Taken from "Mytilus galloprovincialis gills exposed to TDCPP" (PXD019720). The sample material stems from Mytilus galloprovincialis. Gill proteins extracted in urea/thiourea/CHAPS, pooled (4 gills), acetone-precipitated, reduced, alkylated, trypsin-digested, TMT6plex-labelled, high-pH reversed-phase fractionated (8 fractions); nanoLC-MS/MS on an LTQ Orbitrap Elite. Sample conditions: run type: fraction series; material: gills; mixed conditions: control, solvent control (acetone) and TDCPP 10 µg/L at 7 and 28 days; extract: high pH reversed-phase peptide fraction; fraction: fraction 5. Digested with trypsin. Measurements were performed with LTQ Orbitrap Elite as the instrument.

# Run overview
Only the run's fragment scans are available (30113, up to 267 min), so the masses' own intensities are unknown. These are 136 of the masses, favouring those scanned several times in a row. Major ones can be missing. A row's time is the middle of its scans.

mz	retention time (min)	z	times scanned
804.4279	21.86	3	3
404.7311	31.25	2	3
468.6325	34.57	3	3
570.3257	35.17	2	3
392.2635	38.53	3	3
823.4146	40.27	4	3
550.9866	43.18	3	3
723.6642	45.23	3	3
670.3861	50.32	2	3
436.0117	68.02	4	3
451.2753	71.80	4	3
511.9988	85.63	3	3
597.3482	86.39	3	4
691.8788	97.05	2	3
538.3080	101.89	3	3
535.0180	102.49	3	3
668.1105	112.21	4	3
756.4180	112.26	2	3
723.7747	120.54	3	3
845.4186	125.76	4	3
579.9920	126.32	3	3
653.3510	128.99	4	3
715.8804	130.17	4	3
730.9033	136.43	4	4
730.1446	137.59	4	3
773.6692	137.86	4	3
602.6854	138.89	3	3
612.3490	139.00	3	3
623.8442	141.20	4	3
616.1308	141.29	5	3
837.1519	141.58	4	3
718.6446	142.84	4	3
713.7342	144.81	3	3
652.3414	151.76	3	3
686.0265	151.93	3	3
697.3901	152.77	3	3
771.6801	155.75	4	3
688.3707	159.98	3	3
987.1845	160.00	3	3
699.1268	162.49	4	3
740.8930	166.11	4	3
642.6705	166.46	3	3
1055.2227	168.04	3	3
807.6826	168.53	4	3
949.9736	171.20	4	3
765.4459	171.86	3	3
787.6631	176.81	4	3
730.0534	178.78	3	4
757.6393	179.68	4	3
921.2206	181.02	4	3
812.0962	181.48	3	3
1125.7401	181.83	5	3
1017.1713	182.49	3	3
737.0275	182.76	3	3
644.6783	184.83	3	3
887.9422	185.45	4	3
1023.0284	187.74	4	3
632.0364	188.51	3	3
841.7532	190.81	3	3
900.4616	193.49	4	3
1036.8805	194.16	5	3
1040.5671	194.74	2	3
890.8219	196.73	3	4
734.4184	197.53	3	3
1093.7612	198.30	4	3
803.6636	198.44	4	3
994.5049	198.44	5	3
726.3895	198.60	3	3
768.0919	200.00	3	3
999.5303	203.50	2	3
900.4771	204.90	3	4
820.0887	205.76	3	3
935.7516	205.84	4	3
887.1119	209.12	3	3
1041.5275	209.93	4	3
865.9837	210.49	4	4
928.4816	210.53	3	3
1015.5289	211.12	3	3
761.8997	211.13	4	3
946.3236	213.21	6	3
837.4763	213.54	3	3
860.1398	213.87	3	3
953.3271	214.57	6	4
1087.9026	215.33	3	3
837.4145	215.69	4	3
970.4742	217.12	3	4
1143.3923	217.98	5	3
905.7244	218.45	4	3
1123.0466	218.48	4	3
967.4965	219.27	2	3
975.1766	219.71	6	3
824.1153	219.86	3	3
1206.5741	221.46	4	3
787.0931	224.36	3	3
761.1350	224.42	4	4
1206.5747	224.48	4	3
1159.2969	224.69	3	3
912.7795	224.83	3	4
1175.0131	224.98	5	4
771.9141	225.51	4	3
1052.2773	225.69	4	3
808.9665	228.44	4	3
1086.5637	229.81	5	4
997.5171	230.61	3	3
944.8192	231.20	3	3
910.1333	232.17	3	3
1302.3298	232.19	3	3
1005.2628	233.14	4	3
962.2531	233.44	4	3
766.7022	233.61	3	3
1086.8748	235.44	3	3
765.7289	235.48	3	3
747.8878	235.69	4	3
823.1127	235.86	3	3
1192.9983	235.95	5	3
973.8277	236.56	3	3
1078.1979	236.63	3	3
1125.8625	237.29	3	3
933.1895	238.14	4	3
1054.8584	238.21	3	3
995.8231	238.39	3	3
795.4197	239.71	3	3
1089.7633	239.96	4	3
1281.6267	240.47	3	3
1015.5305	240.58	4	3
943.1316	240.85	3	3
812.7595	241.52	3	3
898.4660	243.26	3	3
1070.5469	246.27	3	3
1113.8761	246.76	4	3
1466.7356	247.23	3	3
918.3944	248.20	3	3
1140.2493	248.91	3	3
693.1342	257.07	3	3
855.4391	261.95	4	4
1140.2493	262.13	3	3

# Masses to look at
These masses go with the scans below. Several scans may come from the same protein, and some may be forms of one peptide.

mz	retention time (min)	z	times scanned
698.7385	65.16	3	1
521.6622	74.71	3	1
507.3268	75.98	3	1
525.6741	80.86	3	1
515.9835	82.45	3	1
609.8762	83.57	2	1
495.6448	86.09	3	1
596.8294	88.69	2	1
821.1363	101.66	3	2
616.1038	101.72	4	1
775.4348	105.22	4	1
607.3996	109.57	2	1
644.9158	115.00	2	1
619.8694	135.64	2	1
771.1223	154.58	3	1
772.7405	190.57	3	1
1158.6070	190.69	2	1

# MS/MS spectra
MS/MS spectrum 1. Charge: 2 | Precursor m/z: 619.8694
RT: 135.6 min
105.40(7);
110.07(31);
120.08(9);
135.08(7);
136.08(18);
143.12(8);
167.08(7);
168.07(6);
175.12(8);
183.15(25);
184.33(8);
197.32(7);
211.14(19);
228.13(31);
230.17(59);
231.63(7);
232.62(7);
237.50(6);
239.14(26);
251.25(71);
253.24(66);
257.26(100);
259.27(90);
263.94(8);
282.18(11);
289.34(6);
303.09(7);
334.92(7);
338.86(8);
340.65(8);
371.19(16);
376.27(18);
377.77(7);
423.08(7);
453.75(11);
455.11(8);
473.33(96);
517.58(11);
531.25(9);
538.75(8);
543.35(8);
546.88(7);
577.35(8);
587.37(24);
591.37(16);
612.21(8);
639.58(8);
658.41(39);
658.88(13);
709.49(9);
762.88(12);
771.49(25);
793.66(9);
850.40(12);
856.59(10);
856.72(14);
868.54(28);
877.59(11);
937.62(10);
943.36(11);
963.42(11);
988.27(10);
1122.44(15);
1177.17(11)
ID: (ac)-TLNPLANPK(tmt)
Confidence: 0.99
Alternative assignments: none
From: MYND-type domain-containing protein (MGAL_10B087247, A0A8B6FE35)
Matched peaks: cleaved tag (230.17) | b2-H2O (239.14) | internal-PLA (282.18) | b3 (371.19) | y1 (376.27) | y2 (473.33) | y3 (587.37) | y4 (658.41) | y5 (771.49) | y6 (868.54)

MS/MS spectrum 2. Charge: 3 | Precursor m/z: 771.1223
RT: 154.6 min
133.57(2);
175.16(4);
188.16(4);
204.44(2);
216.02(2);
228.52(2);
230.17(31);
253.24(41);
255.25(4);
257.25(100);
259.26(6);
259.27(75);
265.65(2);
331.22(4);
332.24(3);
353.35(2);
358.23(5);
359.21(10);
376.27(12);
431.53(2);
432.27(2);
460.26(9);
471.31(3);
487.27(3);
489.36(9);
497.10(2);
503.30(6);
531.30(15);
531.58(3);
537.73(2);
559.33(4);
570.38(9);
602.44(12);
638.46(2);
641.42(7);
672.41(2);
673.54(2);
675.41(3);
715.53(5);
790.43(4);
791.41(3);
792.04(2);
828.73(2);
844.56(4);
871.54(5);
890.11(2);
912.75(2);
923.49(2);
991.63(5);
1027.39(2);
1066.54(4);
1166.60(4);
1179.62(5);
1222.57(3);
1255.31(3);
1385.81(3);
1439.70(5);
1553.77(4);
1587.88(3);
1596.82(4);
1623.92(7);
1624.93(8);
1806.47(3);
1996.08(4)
ID: (tmt)-ETAPYGK(tmt)DFEIILK(tmt)
Confidence: 0.99
Alternative assignments: none
From: Transglutaminase 1 (MGAL_10B060220, A0A8B6CHR3)
Matched peaks: cleaved tag (230.17) | a1 (331.22) | b1 (359.21) | y1 (376.27) | a2 (432.27) | b2 (460.26) | y2 (489.36) | a3 (503.30) | b3 (531.30) | y3 (602.44) | y4 (715.53) | b5 (791.41) | y5 (844.56) | y6 (991.63) | b10 (1596.82)

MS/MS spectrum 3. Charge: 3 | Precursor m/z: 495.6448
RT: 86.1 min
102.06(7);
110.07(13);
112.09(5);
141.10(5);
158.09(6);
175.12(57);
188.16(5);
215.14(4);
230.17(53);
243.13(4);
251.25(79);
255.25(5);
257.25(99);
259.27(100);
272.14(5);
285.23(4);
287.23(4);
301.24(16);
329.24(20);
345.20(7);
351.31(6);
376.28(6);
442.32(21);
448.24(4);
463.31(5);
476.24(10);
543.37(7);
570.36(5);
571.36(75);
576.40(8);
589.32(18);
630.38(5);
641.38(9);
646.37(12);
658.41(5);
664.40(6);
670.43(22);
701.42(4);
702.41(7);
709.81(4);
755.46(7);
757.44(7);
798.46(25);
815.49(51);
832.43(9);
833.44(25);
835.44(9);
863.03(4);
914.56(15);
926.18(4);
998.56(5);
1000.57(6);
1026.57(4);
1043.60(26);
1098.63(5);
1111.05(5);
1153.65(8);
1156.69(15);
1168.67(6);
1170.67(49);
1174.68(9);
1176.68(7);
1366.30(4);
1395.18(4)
ID: (tmt)-VIEVPAK(tmt)DR
Confidence: 0.99
Alternative assignments: none
From: Selenide, water dikinase (MGAL_10B046055, A0A8B6EP28)
Matched peaks: E immonium (102.06) | R-NH3 immonium (112.09) | y1-NH3 (158.09) | y1 (175.12) | cleaved tag (230.17) | y2-H2O (272.14) | a1 (301.24) | b1 (329.24) | b2 (442.32) | a3 (543.37) | b3 (571.36) | y3-NH3 (630.38) | internal-PAK(tmt)D (641.38) | b4 (670.43) | y4-NH3 (701.42) | y5-NH3 (798.46) | y5 (815.49) | y6 (914.56) | y7-NH3 (1026.57) | y7 (1043.60) | y8 (1156.69)

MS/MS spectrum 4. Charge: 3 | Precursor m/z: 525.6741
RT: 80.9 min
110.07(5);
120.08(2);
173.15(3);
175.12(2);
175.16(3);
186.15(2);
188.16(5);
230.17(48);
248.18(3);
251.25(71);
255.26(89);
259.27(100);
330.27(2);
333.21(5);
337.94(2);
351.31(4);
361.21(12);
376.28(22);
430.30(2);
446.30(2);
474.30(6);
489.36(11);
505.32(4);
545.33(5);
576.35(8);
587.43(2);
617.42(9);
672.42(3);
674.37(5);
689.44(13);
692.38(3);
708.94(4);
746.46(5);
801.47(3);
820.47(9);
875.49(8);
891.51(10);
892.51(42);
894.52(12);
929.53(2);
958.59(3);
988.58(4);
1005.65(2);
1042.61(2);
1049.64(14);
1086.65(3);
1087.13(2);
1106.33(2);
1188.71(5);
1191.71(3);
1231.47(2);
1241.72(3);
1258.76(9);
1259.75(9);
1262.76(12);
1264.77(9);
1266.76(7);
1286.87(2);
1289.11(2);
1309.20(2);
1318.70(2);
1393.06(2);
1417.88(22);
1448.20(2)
ID: (tmt)-K(tmt)LEEQLK(tmt)
Confidence: 0.85
Alternative assignments: something unlisted - 0.15
From: Rho guanine nucleotide exchange factor 11 (MGAL_10B086402, A0A8B6DSP0)
Matched peaks: cleaved tag (230.17) | y1 (376.28) | y2 (489.36) | b1 (587.43) | y3 (617.42) | y4 (746.46) | y5 (875.49) | b4 (958.59) | y6 (988.58) | b5 (1086.65)

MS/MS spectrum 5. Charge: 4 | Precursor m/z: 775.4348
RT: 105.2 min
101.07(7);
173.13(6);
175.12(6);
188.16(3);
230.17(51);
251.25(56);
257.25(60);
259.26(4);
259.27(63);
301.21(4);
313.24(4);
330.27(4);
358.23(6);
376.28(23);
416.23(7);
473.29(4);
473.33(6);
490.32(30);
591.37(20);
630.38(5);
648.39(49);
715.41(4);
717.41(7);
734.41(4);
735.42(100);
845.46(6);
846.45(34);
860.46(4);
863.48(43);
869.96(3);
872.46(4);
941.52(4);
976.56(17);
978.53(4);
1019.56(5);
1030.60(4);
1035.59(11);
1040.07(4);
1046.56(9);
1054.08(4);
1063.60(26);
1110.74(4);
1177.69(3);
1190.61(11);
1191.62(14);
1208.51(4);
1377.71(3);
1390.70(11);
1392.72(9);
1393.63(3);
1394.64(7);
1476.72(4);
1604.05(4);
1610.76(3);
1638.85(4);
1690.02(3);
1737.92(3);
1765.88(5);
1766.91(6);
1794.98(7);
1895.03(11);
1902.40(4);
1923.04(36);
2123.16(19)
ID: (tmt)-ADK(tmt)FDK(tmt)ESEGQISLQSGTNK(tmt)
Confidence: 0.99
Alternative assignments: none
From: Transgelin (MGAL_10B011673, A0A8B6E9J1)
Matched peaks: Q immonium (101.07) | cleaved tag (230.17) | b1 (301.21) | y1 (376.28) | b2 (416.23) | y2-NH3 (473.29) | y2 (490.32) | y3 (591.37) | y4-H2O (630.38) | y4 (648.39) | y5-H2O (717.41) | y5 (735.42) | y6-H2O (845.46) | y6-NH3 (846.45) | y6 (863.48) | y7 (976.56) | b5 (1035.59) | y8-NH3 (1046.56) | y8 (1063.60) | b10 (1794.98) | b11 (1923.04) | b13 (2123.16)

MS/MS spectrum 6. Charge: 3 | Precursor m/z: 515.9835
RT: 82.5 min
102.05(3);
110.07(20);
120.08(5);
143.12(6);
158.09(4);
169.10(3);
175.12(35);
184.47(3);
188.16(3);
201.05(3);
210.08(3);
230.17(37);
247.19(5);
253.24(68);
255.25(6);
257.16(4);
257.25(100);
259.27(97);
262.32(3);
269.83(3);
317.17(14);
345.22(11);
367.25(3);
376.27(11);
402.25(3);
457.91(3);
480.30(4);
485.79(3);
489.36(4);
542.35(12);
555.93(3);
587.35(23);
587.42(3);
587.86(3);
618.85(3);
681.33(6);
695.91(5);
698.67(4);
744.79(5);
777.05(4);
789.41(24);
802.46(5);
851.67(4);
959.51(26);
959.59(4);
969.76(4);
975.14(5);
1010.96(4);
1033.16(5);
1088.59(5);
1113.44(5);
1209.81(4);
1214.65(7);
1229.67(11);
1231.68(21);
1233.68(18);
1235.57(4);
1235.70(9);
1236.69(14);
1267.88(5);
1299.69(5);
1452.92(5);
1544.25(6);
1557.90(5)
ID: (tmt)-K(tmt)AVSDLEAVR
Confidence: 0.98
Alternative assignments: none
From: Endoplasmic reticulum transmembrane protein (MGAL_10B048611, A0A8B6F1A7)
Matched peaks: E immonium (102.05) | y1-NH3 (158.09) | y1 (175.12) | cleaved tag (230.17) | y2-NH3 (257.16) | y3 (345.22) | b5 2+ (480.30) | y5 (587.35) | y7 (789.41) | y9 (959.51) | b5 (959.59)

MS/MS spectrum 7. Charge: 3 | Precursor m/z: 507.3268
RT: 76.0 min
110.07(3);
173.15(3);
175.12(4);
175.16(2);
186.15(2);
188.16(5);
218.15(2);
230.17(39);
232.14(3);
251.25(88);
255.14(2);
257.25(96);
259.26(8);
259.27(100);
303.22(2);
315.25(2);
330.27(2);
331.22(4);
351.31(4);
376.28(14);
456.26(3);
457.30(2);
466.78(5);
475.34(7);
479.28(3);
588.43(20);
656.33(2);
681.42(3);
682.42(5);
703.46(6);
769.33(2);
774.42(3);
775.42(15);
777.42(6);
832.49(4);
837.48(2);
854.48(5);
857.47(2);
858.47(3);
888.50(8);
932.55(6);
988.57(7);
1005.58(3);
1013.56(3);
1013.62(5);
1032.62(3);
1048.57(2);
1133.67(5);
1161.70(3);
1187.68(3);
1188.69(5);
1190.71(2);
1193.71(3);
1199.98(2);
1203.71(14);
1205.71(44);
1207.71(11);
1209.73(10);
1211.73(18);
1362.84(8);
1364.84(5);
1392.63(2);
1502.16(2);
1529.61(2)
ID: (tmt)-TK(tmt)EDLVK(tmt)
Confidence: 0.90
Alternative assignments: none
From: Endoplasmic reticulum transmembrane protein (MGAL_10B048611, A0A8B6F1A7)
Matched peaks: cleaved tag (230.17) | a1 (303.22) | b1 (331.22) | y1 (376.28) | b4 2+ (466.78) | y2 (475.34) | y3 (588.43) | y4 (703.46) | y5 (832.49) | b4 (932.55)

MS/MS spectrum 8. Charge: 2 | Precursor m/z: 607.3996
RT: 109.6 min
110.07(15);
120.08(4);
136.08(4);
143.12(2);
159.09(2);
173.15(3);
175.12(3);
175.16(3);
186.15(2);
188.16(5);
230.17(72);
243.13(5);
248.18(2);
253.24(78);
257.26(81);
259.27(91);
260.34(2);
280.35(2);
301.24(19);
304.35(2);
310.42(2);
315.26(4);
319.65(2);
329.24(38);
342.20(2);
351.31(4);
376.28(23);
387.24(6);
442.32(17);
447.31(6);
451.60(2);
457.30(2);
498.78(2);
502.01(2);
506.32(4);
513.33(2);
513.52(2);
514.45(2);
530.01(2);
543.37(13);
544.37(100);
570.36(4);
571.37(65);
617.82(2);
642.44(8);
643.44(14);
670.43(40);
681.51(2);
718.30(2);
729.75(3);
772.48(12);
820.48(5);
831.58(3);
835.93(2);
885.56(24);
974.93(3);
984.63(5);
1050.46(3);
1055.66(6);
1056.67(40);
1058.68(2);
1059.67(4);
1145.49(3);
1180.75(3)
Against scan 3, the neutral mass is about 271.13 Da lighter. Shared peaks include that scan's b1, b2, b3 and b4. Shifted by that mass: scan 3's y5 to 544.37 (y3 here), y6 to 643.44 (y4 here), y7 to 772.48 (y5 here), y8 to 885.56 (y6 here).
ID: (tmt)-VIEVPAK(tmt)
Confidence: 0.99
Alternative assignments: none
From: Selenide, water dikinase (MGAL_10B046055, A0A8B6EP28)
Matched peaks: cleaved tag (230.17) | internal-IE (243.13) | a1 (301.24) | b1 (329.24) | internal-IEV (342.20) | y1 (376.28) | b2 (442.32) | y2 (447.31) | a3 (543.37) | y3 (544.37) | b3 (571.37) | a4 (642.44) | y4 (643.44) | b4 (670.43) | y5 (772.48) | y6 (885.56)

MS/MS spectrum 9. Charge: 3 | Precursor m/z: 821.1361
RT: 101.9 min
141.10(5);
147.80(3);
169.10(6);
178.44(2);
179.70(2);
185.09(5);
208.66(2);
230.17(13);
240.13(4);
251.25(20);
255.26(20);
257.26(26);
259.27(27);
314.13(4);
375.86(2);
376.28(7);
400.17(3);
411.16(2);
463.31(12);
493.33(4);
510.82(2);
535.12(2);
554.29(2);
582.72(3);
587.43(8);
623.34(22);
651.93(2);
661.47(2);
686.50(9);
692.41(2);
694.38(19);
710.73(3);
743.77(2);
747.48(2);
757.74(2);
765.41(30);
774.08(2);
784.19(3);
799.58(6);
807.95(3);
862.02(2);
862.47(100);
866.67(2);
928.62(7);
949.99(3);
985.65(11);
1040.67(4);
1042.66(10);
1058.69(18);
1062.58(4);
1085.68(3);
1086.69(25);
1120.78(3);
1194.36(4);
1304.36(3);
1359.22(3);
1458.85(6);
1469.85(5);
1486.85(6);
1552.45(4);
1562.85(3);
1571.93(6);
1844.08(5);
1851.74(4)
ID: (tmt)-K(tmt)VIEGTPSESLPAAC(cam)SK(tmt)
Confidence: 0.99
Alternative assignments: none
From: Transgelin (MGAL_10B011673, A0A8B6E9J1)
Matched peaks: internal-PA-CO (141.10) | internal-PA (169.10) | internal-PS (185.09) | cleaved tag (230.17) | internal-PAA (240.13) | internal-PSE (314.13) | y1 (376.28) | internal-PAAC(cam) (400.17) | y2 (463.31) | b5 2+ (493.33) | b1 (587.43) | y3 (623.34) | b2 (686.50) | y4 (694.38) | y5 (765.41) | b3 (799.58) | y6 (862.47) | b4 (928.62) | b5 (985.65) | a6 (1058.69) | y8 (1062.58) | b6 (1086.69) | a10 (1458.85) | b10 (1486.85)

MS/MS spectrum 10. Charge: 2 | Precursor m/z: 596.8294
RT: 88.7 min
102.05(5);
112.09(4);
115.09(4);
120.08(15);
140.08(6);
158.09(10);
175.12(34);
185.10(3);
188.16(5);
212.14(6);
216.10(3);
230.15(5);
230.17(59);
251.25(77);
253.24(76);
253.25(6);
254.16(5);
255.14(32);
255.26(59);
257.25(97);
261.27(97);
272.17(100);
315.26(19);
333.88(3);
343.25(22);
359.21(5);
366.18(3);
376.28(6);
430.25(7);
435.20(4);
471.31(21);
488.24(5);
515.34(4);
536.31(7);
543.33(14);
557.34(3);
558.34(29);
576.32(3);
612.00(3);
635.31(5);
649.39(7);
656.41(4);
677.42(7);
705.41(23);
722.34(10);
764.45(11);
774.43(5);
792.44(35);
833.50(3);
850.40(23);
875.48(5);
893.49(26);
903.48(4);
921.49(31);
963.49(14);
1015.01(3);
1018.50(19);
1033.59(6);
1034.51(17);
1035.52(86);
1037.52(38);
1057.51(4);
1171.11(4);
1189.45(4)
ID: (tmt)-LQSFSEPR
Confidence: 0.99
Alternative assignments: none
From: C1q domain-containing protein (MGAL_10B072756, A0A8B6D0S5)
Matched peaks: E immonium (102.05) | R-NH3 immonium (112.09) | F immonium (120.08) | y1-NH3 (158.09) | y1 (175.12) | cleaved tag (230.17) | y2-H2O (254.16) | y2-NH3 (255.14) | y2 (272.17) | a1 (315.26) | b1 (343.25) | b2 (471.31) | y4 (488.24) | b3 (558.34) | y5 (635.31) | a4 (677.42) | b4 (705.41) | y6 (722.34) | a5 (764.45) | b5-H2O (774.43) | b5 (792.44) | y7 (850.40) | a6 (893.49) | b6-H2O (903.48) | b6 (921.49)

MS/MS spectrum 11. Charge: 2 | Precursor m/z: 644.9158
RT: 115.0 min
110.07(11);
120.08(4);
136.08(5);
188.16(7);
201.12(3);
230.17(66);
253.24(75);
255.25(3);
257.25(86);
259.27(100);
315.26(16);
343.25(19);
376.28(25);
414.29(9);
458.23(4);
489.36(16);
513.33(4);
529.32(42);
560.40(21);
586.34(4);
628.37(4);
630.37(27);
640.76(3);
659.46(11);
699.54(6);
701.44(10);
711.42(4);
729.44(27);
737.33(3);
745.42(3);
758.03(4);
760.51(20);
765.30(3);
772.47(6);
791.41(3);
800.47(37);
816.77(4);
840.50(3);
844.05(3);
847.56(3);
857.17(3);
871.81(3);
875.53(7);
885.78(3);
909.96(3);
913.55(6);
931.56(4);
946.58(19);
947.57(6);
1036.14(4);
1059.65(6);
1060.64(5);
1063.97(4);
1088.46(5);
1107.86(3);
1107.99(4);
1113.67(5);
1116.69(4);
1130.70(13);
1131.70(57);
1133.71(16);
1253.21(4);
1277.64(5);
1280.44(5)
ID: (tmt)-LADTVAIK(tmt)
Confidence: 0.99
Alternative assignments: none
From: Cytosolic nonspecific dipeptidase (MGAL_10B086191, A0A8B6FAQ9)
Matched peaks: cleaved tag (230.17) | a1 (315.26) | b1 (343.25) | y1 (376.28) | b2 (414.29) | y2 (489.36) | b3 (529.32) | y3 (560.40) | b4 (630.37) | y4 (659.46) | a5 (701.44) | b5-H2O (711.42) | b5 (729.44) | y5 (760.51) | b6 (800.47) | y6 (875.53) | b7 (913.55) | y7 (946.58)

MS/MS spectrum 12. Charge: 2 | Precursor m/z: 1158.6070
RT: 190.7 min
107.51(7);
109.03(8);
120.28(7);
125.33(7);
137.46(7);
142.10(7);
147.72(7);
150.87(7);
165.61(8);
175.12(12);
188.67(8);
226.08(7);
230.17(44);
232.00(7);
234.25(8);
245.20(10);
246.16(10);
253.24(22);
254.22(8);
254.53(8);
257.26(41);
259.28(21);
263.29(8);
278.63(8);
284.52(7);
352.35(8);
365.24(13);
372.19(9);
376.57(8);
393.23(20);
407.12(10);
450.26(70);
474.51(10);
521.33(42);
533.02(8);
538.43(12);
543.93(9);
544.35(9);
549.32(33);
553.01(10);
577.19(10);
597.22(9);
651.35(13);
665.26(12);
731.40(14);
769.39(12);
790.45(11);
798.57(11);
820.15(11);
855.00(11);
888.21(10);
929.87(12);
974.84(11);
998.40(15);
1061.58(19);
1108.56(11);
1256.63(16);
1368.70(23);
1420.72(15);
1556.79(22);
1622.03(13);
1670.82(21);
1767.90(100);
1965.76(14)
ID: (tmt)-YGVPNTSLFQTVELYEAR
Confidence: 0.99
Alternative assignments: none
From: Transgelin (MGAL_10B011673, A0A8B6E9J1)
Matched peaks: y1 (175.12) | cleaved tag (230.17) | y2 (246.16) | a1 (365.24) | b1 (393.23) | b2 (450.26) | a3 (521.33) | b3 (549.32) | y5 (651.35) | b8 (1061.58) | y9 (1108.56) | y11 (1368.70) | b11-NH3 (1420.72) | y13 (1556.79) | y14 (1670.82) | y15 (1767.90)

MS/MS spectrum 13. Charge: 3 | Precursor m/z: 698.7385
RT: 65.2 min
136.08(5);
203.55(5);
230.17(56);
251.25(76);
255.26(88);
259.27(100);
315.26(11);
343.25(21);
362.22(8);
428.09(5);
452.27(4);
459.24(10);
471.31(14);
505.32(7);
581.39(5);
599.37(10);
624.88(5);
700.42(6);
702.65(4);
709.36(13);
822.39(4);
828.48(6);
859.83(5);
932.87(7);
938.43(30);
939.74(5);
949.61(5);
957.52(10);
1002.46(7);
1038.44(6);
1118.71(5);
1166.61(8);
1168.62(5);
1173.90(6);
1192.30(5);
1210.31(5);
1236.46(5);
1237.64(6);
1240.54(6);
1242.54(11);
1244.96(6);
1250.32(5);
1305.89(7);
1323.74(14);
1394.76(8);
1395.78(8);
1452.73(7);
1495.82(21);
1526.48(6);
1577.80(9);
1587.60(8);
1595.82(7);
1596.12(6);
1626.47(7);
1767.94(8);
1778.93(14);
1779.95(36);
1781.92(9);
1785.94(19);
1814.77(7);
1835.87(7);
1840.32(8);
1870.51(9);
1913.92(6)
ID: (tmt)-LQQTAGETSSK(tmt)K(tmt)E
Confidence: 0.90
Alternative assignments: none
From: Endoplasmic reticulum transmembrane protein (MGAL_10B048611, A0A8B6F1A7)
Matched peaks: cleaved tag (230.17) | a1 (315.26) | b1 (343.25) | b2 (471.31) | y2 (505.32) | b3 (599.37) | b4 (700.42) | b6 (828.48) | y4 (949.61) | b7 (957.52) | y8 (1323.74) | y10 (1495.82)

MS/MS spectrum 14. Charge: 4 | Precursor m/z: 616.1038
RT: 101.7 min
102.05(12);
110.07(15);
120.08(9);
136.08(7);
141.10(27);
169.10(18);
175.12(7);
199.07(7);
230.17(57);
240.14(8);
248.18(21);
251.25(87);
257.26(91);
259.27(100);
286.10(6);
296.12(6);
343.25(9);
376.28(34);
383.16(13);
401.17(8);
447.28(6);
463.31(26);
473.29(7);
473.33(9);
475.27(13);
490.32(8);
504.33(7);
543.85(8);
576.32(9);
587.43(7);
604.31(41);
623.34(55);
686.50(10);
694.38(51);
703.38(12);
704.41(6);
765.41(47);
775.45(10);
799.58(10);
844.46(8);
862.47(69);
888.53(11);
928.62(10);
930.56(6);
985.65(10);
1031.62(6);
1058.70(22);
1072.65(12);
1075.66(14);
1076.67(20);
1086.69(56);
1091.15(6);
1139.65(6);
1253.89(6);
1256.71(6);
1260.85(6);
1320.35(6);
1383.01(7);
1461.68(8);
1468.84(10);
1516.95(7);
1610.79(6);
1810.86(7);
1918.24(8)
The same neutral mass as scan 9, in a different charge state and at about the same time. Shared peaks include that scan's b5, b6, y1, y2, y3, y4, y5 and y6.
ID: (tmt)-K(tmt)VIEGTPSESLPAAC(cam)SK(tmt)
Confidence: 0.99
Alternative assignments: none
From: Transgelin (MGAL_10B011673, A0A8B6E9J1)
Matched peaks: E immonium (102.05) | cleaved tag (230.17) | internal-PAA (240.14) | y1 (376.28) | internal-PSES (401.17) | y2 (463.31) | b6 2+ (543.85) | b1 (587.43) | y3 (623.34) | b2 (686.50) | y4 (694.38) | y5 (765.41) | b3 (799.58) | y6-H2O (844.46) | y6 (862.47) | b4 (928.62) | b5 (985.65) | a6 (1058.70) | b6 (1086.69) | b10-H2O (1468.84)

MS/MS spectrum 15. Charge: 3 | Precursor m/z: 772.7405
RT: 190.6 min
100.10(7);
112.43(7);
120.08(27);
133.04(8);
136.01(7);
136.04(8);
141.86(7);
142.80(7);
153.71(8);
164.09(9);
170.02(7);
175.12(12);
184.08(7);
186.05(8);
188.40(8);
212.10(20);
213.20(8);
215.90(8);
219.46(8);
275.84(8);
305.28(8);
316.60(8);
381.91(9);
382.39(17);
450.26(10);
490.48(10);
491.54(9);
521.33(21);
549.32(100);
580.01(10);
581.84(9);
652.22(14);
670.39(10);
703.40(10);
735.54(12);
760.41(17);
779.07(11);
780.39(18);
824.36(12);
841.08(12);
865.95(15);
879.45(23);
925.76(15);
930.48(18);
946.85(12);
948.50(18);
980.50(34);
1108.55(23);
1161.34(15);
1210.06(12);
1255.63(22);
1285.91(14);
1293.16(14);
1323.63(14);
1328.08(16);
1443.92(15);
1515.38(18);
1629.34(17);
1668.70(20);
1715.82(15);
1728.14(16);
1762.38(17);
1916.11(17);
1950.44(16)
Same neutral mass as scan 12, in a different charge state and at about the same time. Recurring here: scan 12's b2, b3, y1 and y9.
ID: (tmt)-YGVPNTSLFQTVELYEAR
Confidence: 0.99
Alternative assignments: none
From: Transgelin (MGAL_10B011673, A0A8B6E9J1)
Matched peaks: F immonium (120.08) | y1 (175.12) | b2 (450.26) | a3 (521.33) | b3 (549.32) | b5 (760.41) | y6 (780.39) | y7 (879.45) | b7-H2O (930.48) | b7 (948.50) | y8 (980.50) | y9 (1108.55) | y10 (1255.63)

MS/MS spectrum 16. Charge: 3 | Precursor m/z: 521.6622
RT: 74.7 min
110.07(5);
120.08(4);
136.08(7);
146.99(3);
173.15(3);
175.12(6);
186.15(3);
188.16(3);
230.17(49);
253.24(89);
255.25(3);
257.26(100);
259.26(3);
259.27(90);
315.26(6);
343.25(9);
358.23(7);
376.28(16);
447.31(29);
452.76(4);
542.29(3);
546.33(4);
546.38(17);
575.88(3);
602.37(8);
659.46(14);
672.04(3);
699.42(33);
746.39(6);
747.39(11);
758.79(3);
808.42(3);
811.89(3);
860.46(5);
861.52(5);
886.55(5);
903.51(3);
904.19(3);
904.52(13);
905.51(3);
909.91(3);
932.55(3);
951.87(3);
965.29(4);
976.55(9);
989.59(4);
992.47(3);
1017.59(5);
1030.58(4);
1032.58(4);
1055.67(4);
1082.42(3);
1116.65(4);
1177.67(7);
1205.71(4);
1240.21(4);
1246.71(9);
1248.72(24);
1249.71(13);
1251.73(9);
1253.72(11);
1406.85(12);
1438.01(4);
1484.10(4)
ID: (tmt)-K(tmt)DSDLVAK(tmt)
Confidence: 0.99
Alternative assignments: none
From: U1 small nuclear ribonucleoprotein A (MGAL_10B086319, A0A8B6CJM7)
Matched peaks: cleaved tag (230.17) | y1 (376.28) | y2 (447.31) | b4 2+ (452.76) | y3 (546.38) | y4 (659.46) | y6 (861.52) | b4 (904.52) | y7 (976.55) | b5 (1017.59)

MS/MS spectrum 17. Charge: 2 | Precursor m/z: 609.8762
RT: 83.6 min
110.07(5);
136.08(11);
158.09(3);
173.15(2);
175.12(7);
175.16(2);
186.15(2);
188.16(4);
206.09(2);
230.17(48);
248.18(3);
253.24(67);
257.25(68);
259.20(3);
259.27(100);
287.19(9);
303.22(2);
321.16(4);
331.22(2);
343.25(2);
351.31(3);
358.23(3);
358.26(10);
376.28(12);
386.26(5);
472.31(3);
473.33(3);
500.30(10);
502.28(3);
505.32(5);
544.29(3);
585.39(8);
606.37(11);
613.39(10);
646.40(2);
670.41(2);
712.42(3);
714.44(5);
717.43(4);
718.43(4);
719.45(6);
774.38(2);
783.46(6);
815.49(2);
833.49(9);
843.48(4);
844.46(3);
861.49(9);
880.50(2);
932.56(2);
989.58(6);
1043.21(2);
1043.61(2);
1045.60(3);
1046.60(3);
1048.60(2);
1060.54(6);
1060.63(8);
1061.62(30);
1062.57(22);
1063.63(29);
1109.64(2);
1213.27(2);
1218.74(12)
ID: (tmt)-GVNLTEK(tmt)
Confidence: 0.99
Alternative assignments: none
From: Ankyrin repeat domain-containing protein 42 (MGAL_10B060146, A0A8B6BDE4)
Matched peaks: cleaved tag (230.17) | a1 (259.20) | b1 (287.19) | a2 (358.26) | y1 (376.28) | b2 (386.26) | a3 (472.31) | b3 (500.30) | y2 (505.32) | a4 (585.39) | y3 (606.37) | b4 (613.39) | b5 (714.44) | y4 (719.45) | y5-H2O (815.49) | y5 (833.49) | b6 (843.48) | y6 (932.56) | p (1218.74)

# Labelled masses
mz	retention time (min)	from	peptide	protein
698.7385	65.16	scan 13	(tmt)-LQQTAGETSSK(tmt)K(tmt)E	Endoplasmic reticulum transmembrane protein (A0A8B6F1A7)
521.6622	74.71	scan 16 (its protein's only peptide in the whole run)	(tmt)-K(tmt)DSDLVAK(tmt)	U1 small nuclear ribonucleoprotein A (A0A8B6CJM7) (rests on one peptide)
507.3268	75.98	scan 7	(tmt)-TK(tmt)EDLVK(tmt)	Endoplasmic reticulum transmembrane protein (A0A8B6F1A7)
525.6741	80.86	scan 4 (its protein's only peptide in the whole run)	(tmt)-K(tmt)LEEQLK(tmt)	Rho guanine nucleotide exchange factor 11 (A0A8B6DSP0) (rests on one peptide)
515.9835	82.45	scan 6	(tmt)-K(tmt)AVSDLEAVR	Endoplasmic reticulum transmembrane protein (A0A8B6F1A7)
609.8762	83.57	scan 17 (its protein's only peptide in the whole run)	(tmt)-GVNLTEK(tmt)	Ankyrin repeat domain-containing protein 42 (A0A8B6BDE4) (rests on one peptide)
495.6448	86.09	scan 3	(tmt)-VIEVPAK(tmt)DR	Selenide, water dikinase (A0A8B6EP28)
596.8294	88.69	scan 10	(tmt)-LQSFSEPR	C1q domain-containing protein (A0A8B6D0S5)
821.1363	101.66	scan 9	(tmt)-K(tmt)VIEGTPSESLPAAC(cam)SK(tmt)	Transgelin (A0A8B6E9J1)
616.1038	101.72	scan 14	(tmt)-K(tmt)VIEGTPSESLPAAC(cam)SK(tmt)	Transgelin (A0A8B6E9J1)
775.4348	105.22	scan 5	(tmt)-ADK(tmt)FDK(tmt)ESEGQISLQSGTNK(tmt)	Transgelin (A0A8B6E9J1)
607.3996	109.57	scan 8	(tmt)-VIEVPAK(tmt)	Selenide, water dikinase (A0A8B6EP28)
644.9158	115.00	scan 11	(tmt)-LADTVAIK(tmt)	Cytosolic nonspecific dipeptidase (A0A8B6FAQ9)
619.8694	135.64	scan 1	(ac)-TLNPLANPK(tmt)	MYND-type domain-containing protein (A0A8B6FE35)
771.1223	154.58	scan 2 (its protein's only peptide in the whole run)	(tmt)-ETAPYGK(tmt)DFEIILK(tmt)	Transglutaminase 1 (A0A8B6CHR3) (rests on one peptide)
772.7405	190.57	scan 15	(tmt)-YGVPNTSLFQTVELYEAR	Transgelin (A0A8B6E9J1)
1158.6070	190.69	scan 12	(tmt)-YGVPNTSLFQTVELYEAR	Transgelin (A0A8B6E9J1)

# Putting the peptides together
- Scans 3 and 8: 2 peptides of Selenide, water dikinase (MGAL_10B046055, A0A8B6EP28). These scans cover residues 312-320 of its 325 residues.
- Scans 5, 9, 12, 14 and 15: 3 peptides of Transgelin (MGAL_10B011673, A0A8B6E9J1). These scans cover residues 65-81, 109-126 and 463-482 of its 614 residues.
- Scans 6, 7 and 13: 3 peptides of Endoplasmic reticulum transmembrane protein (MGAL_10B048611, A0A8B6F1A7). These scans cover residues 181-187, 194-203 and 223-235 of its 235 residues.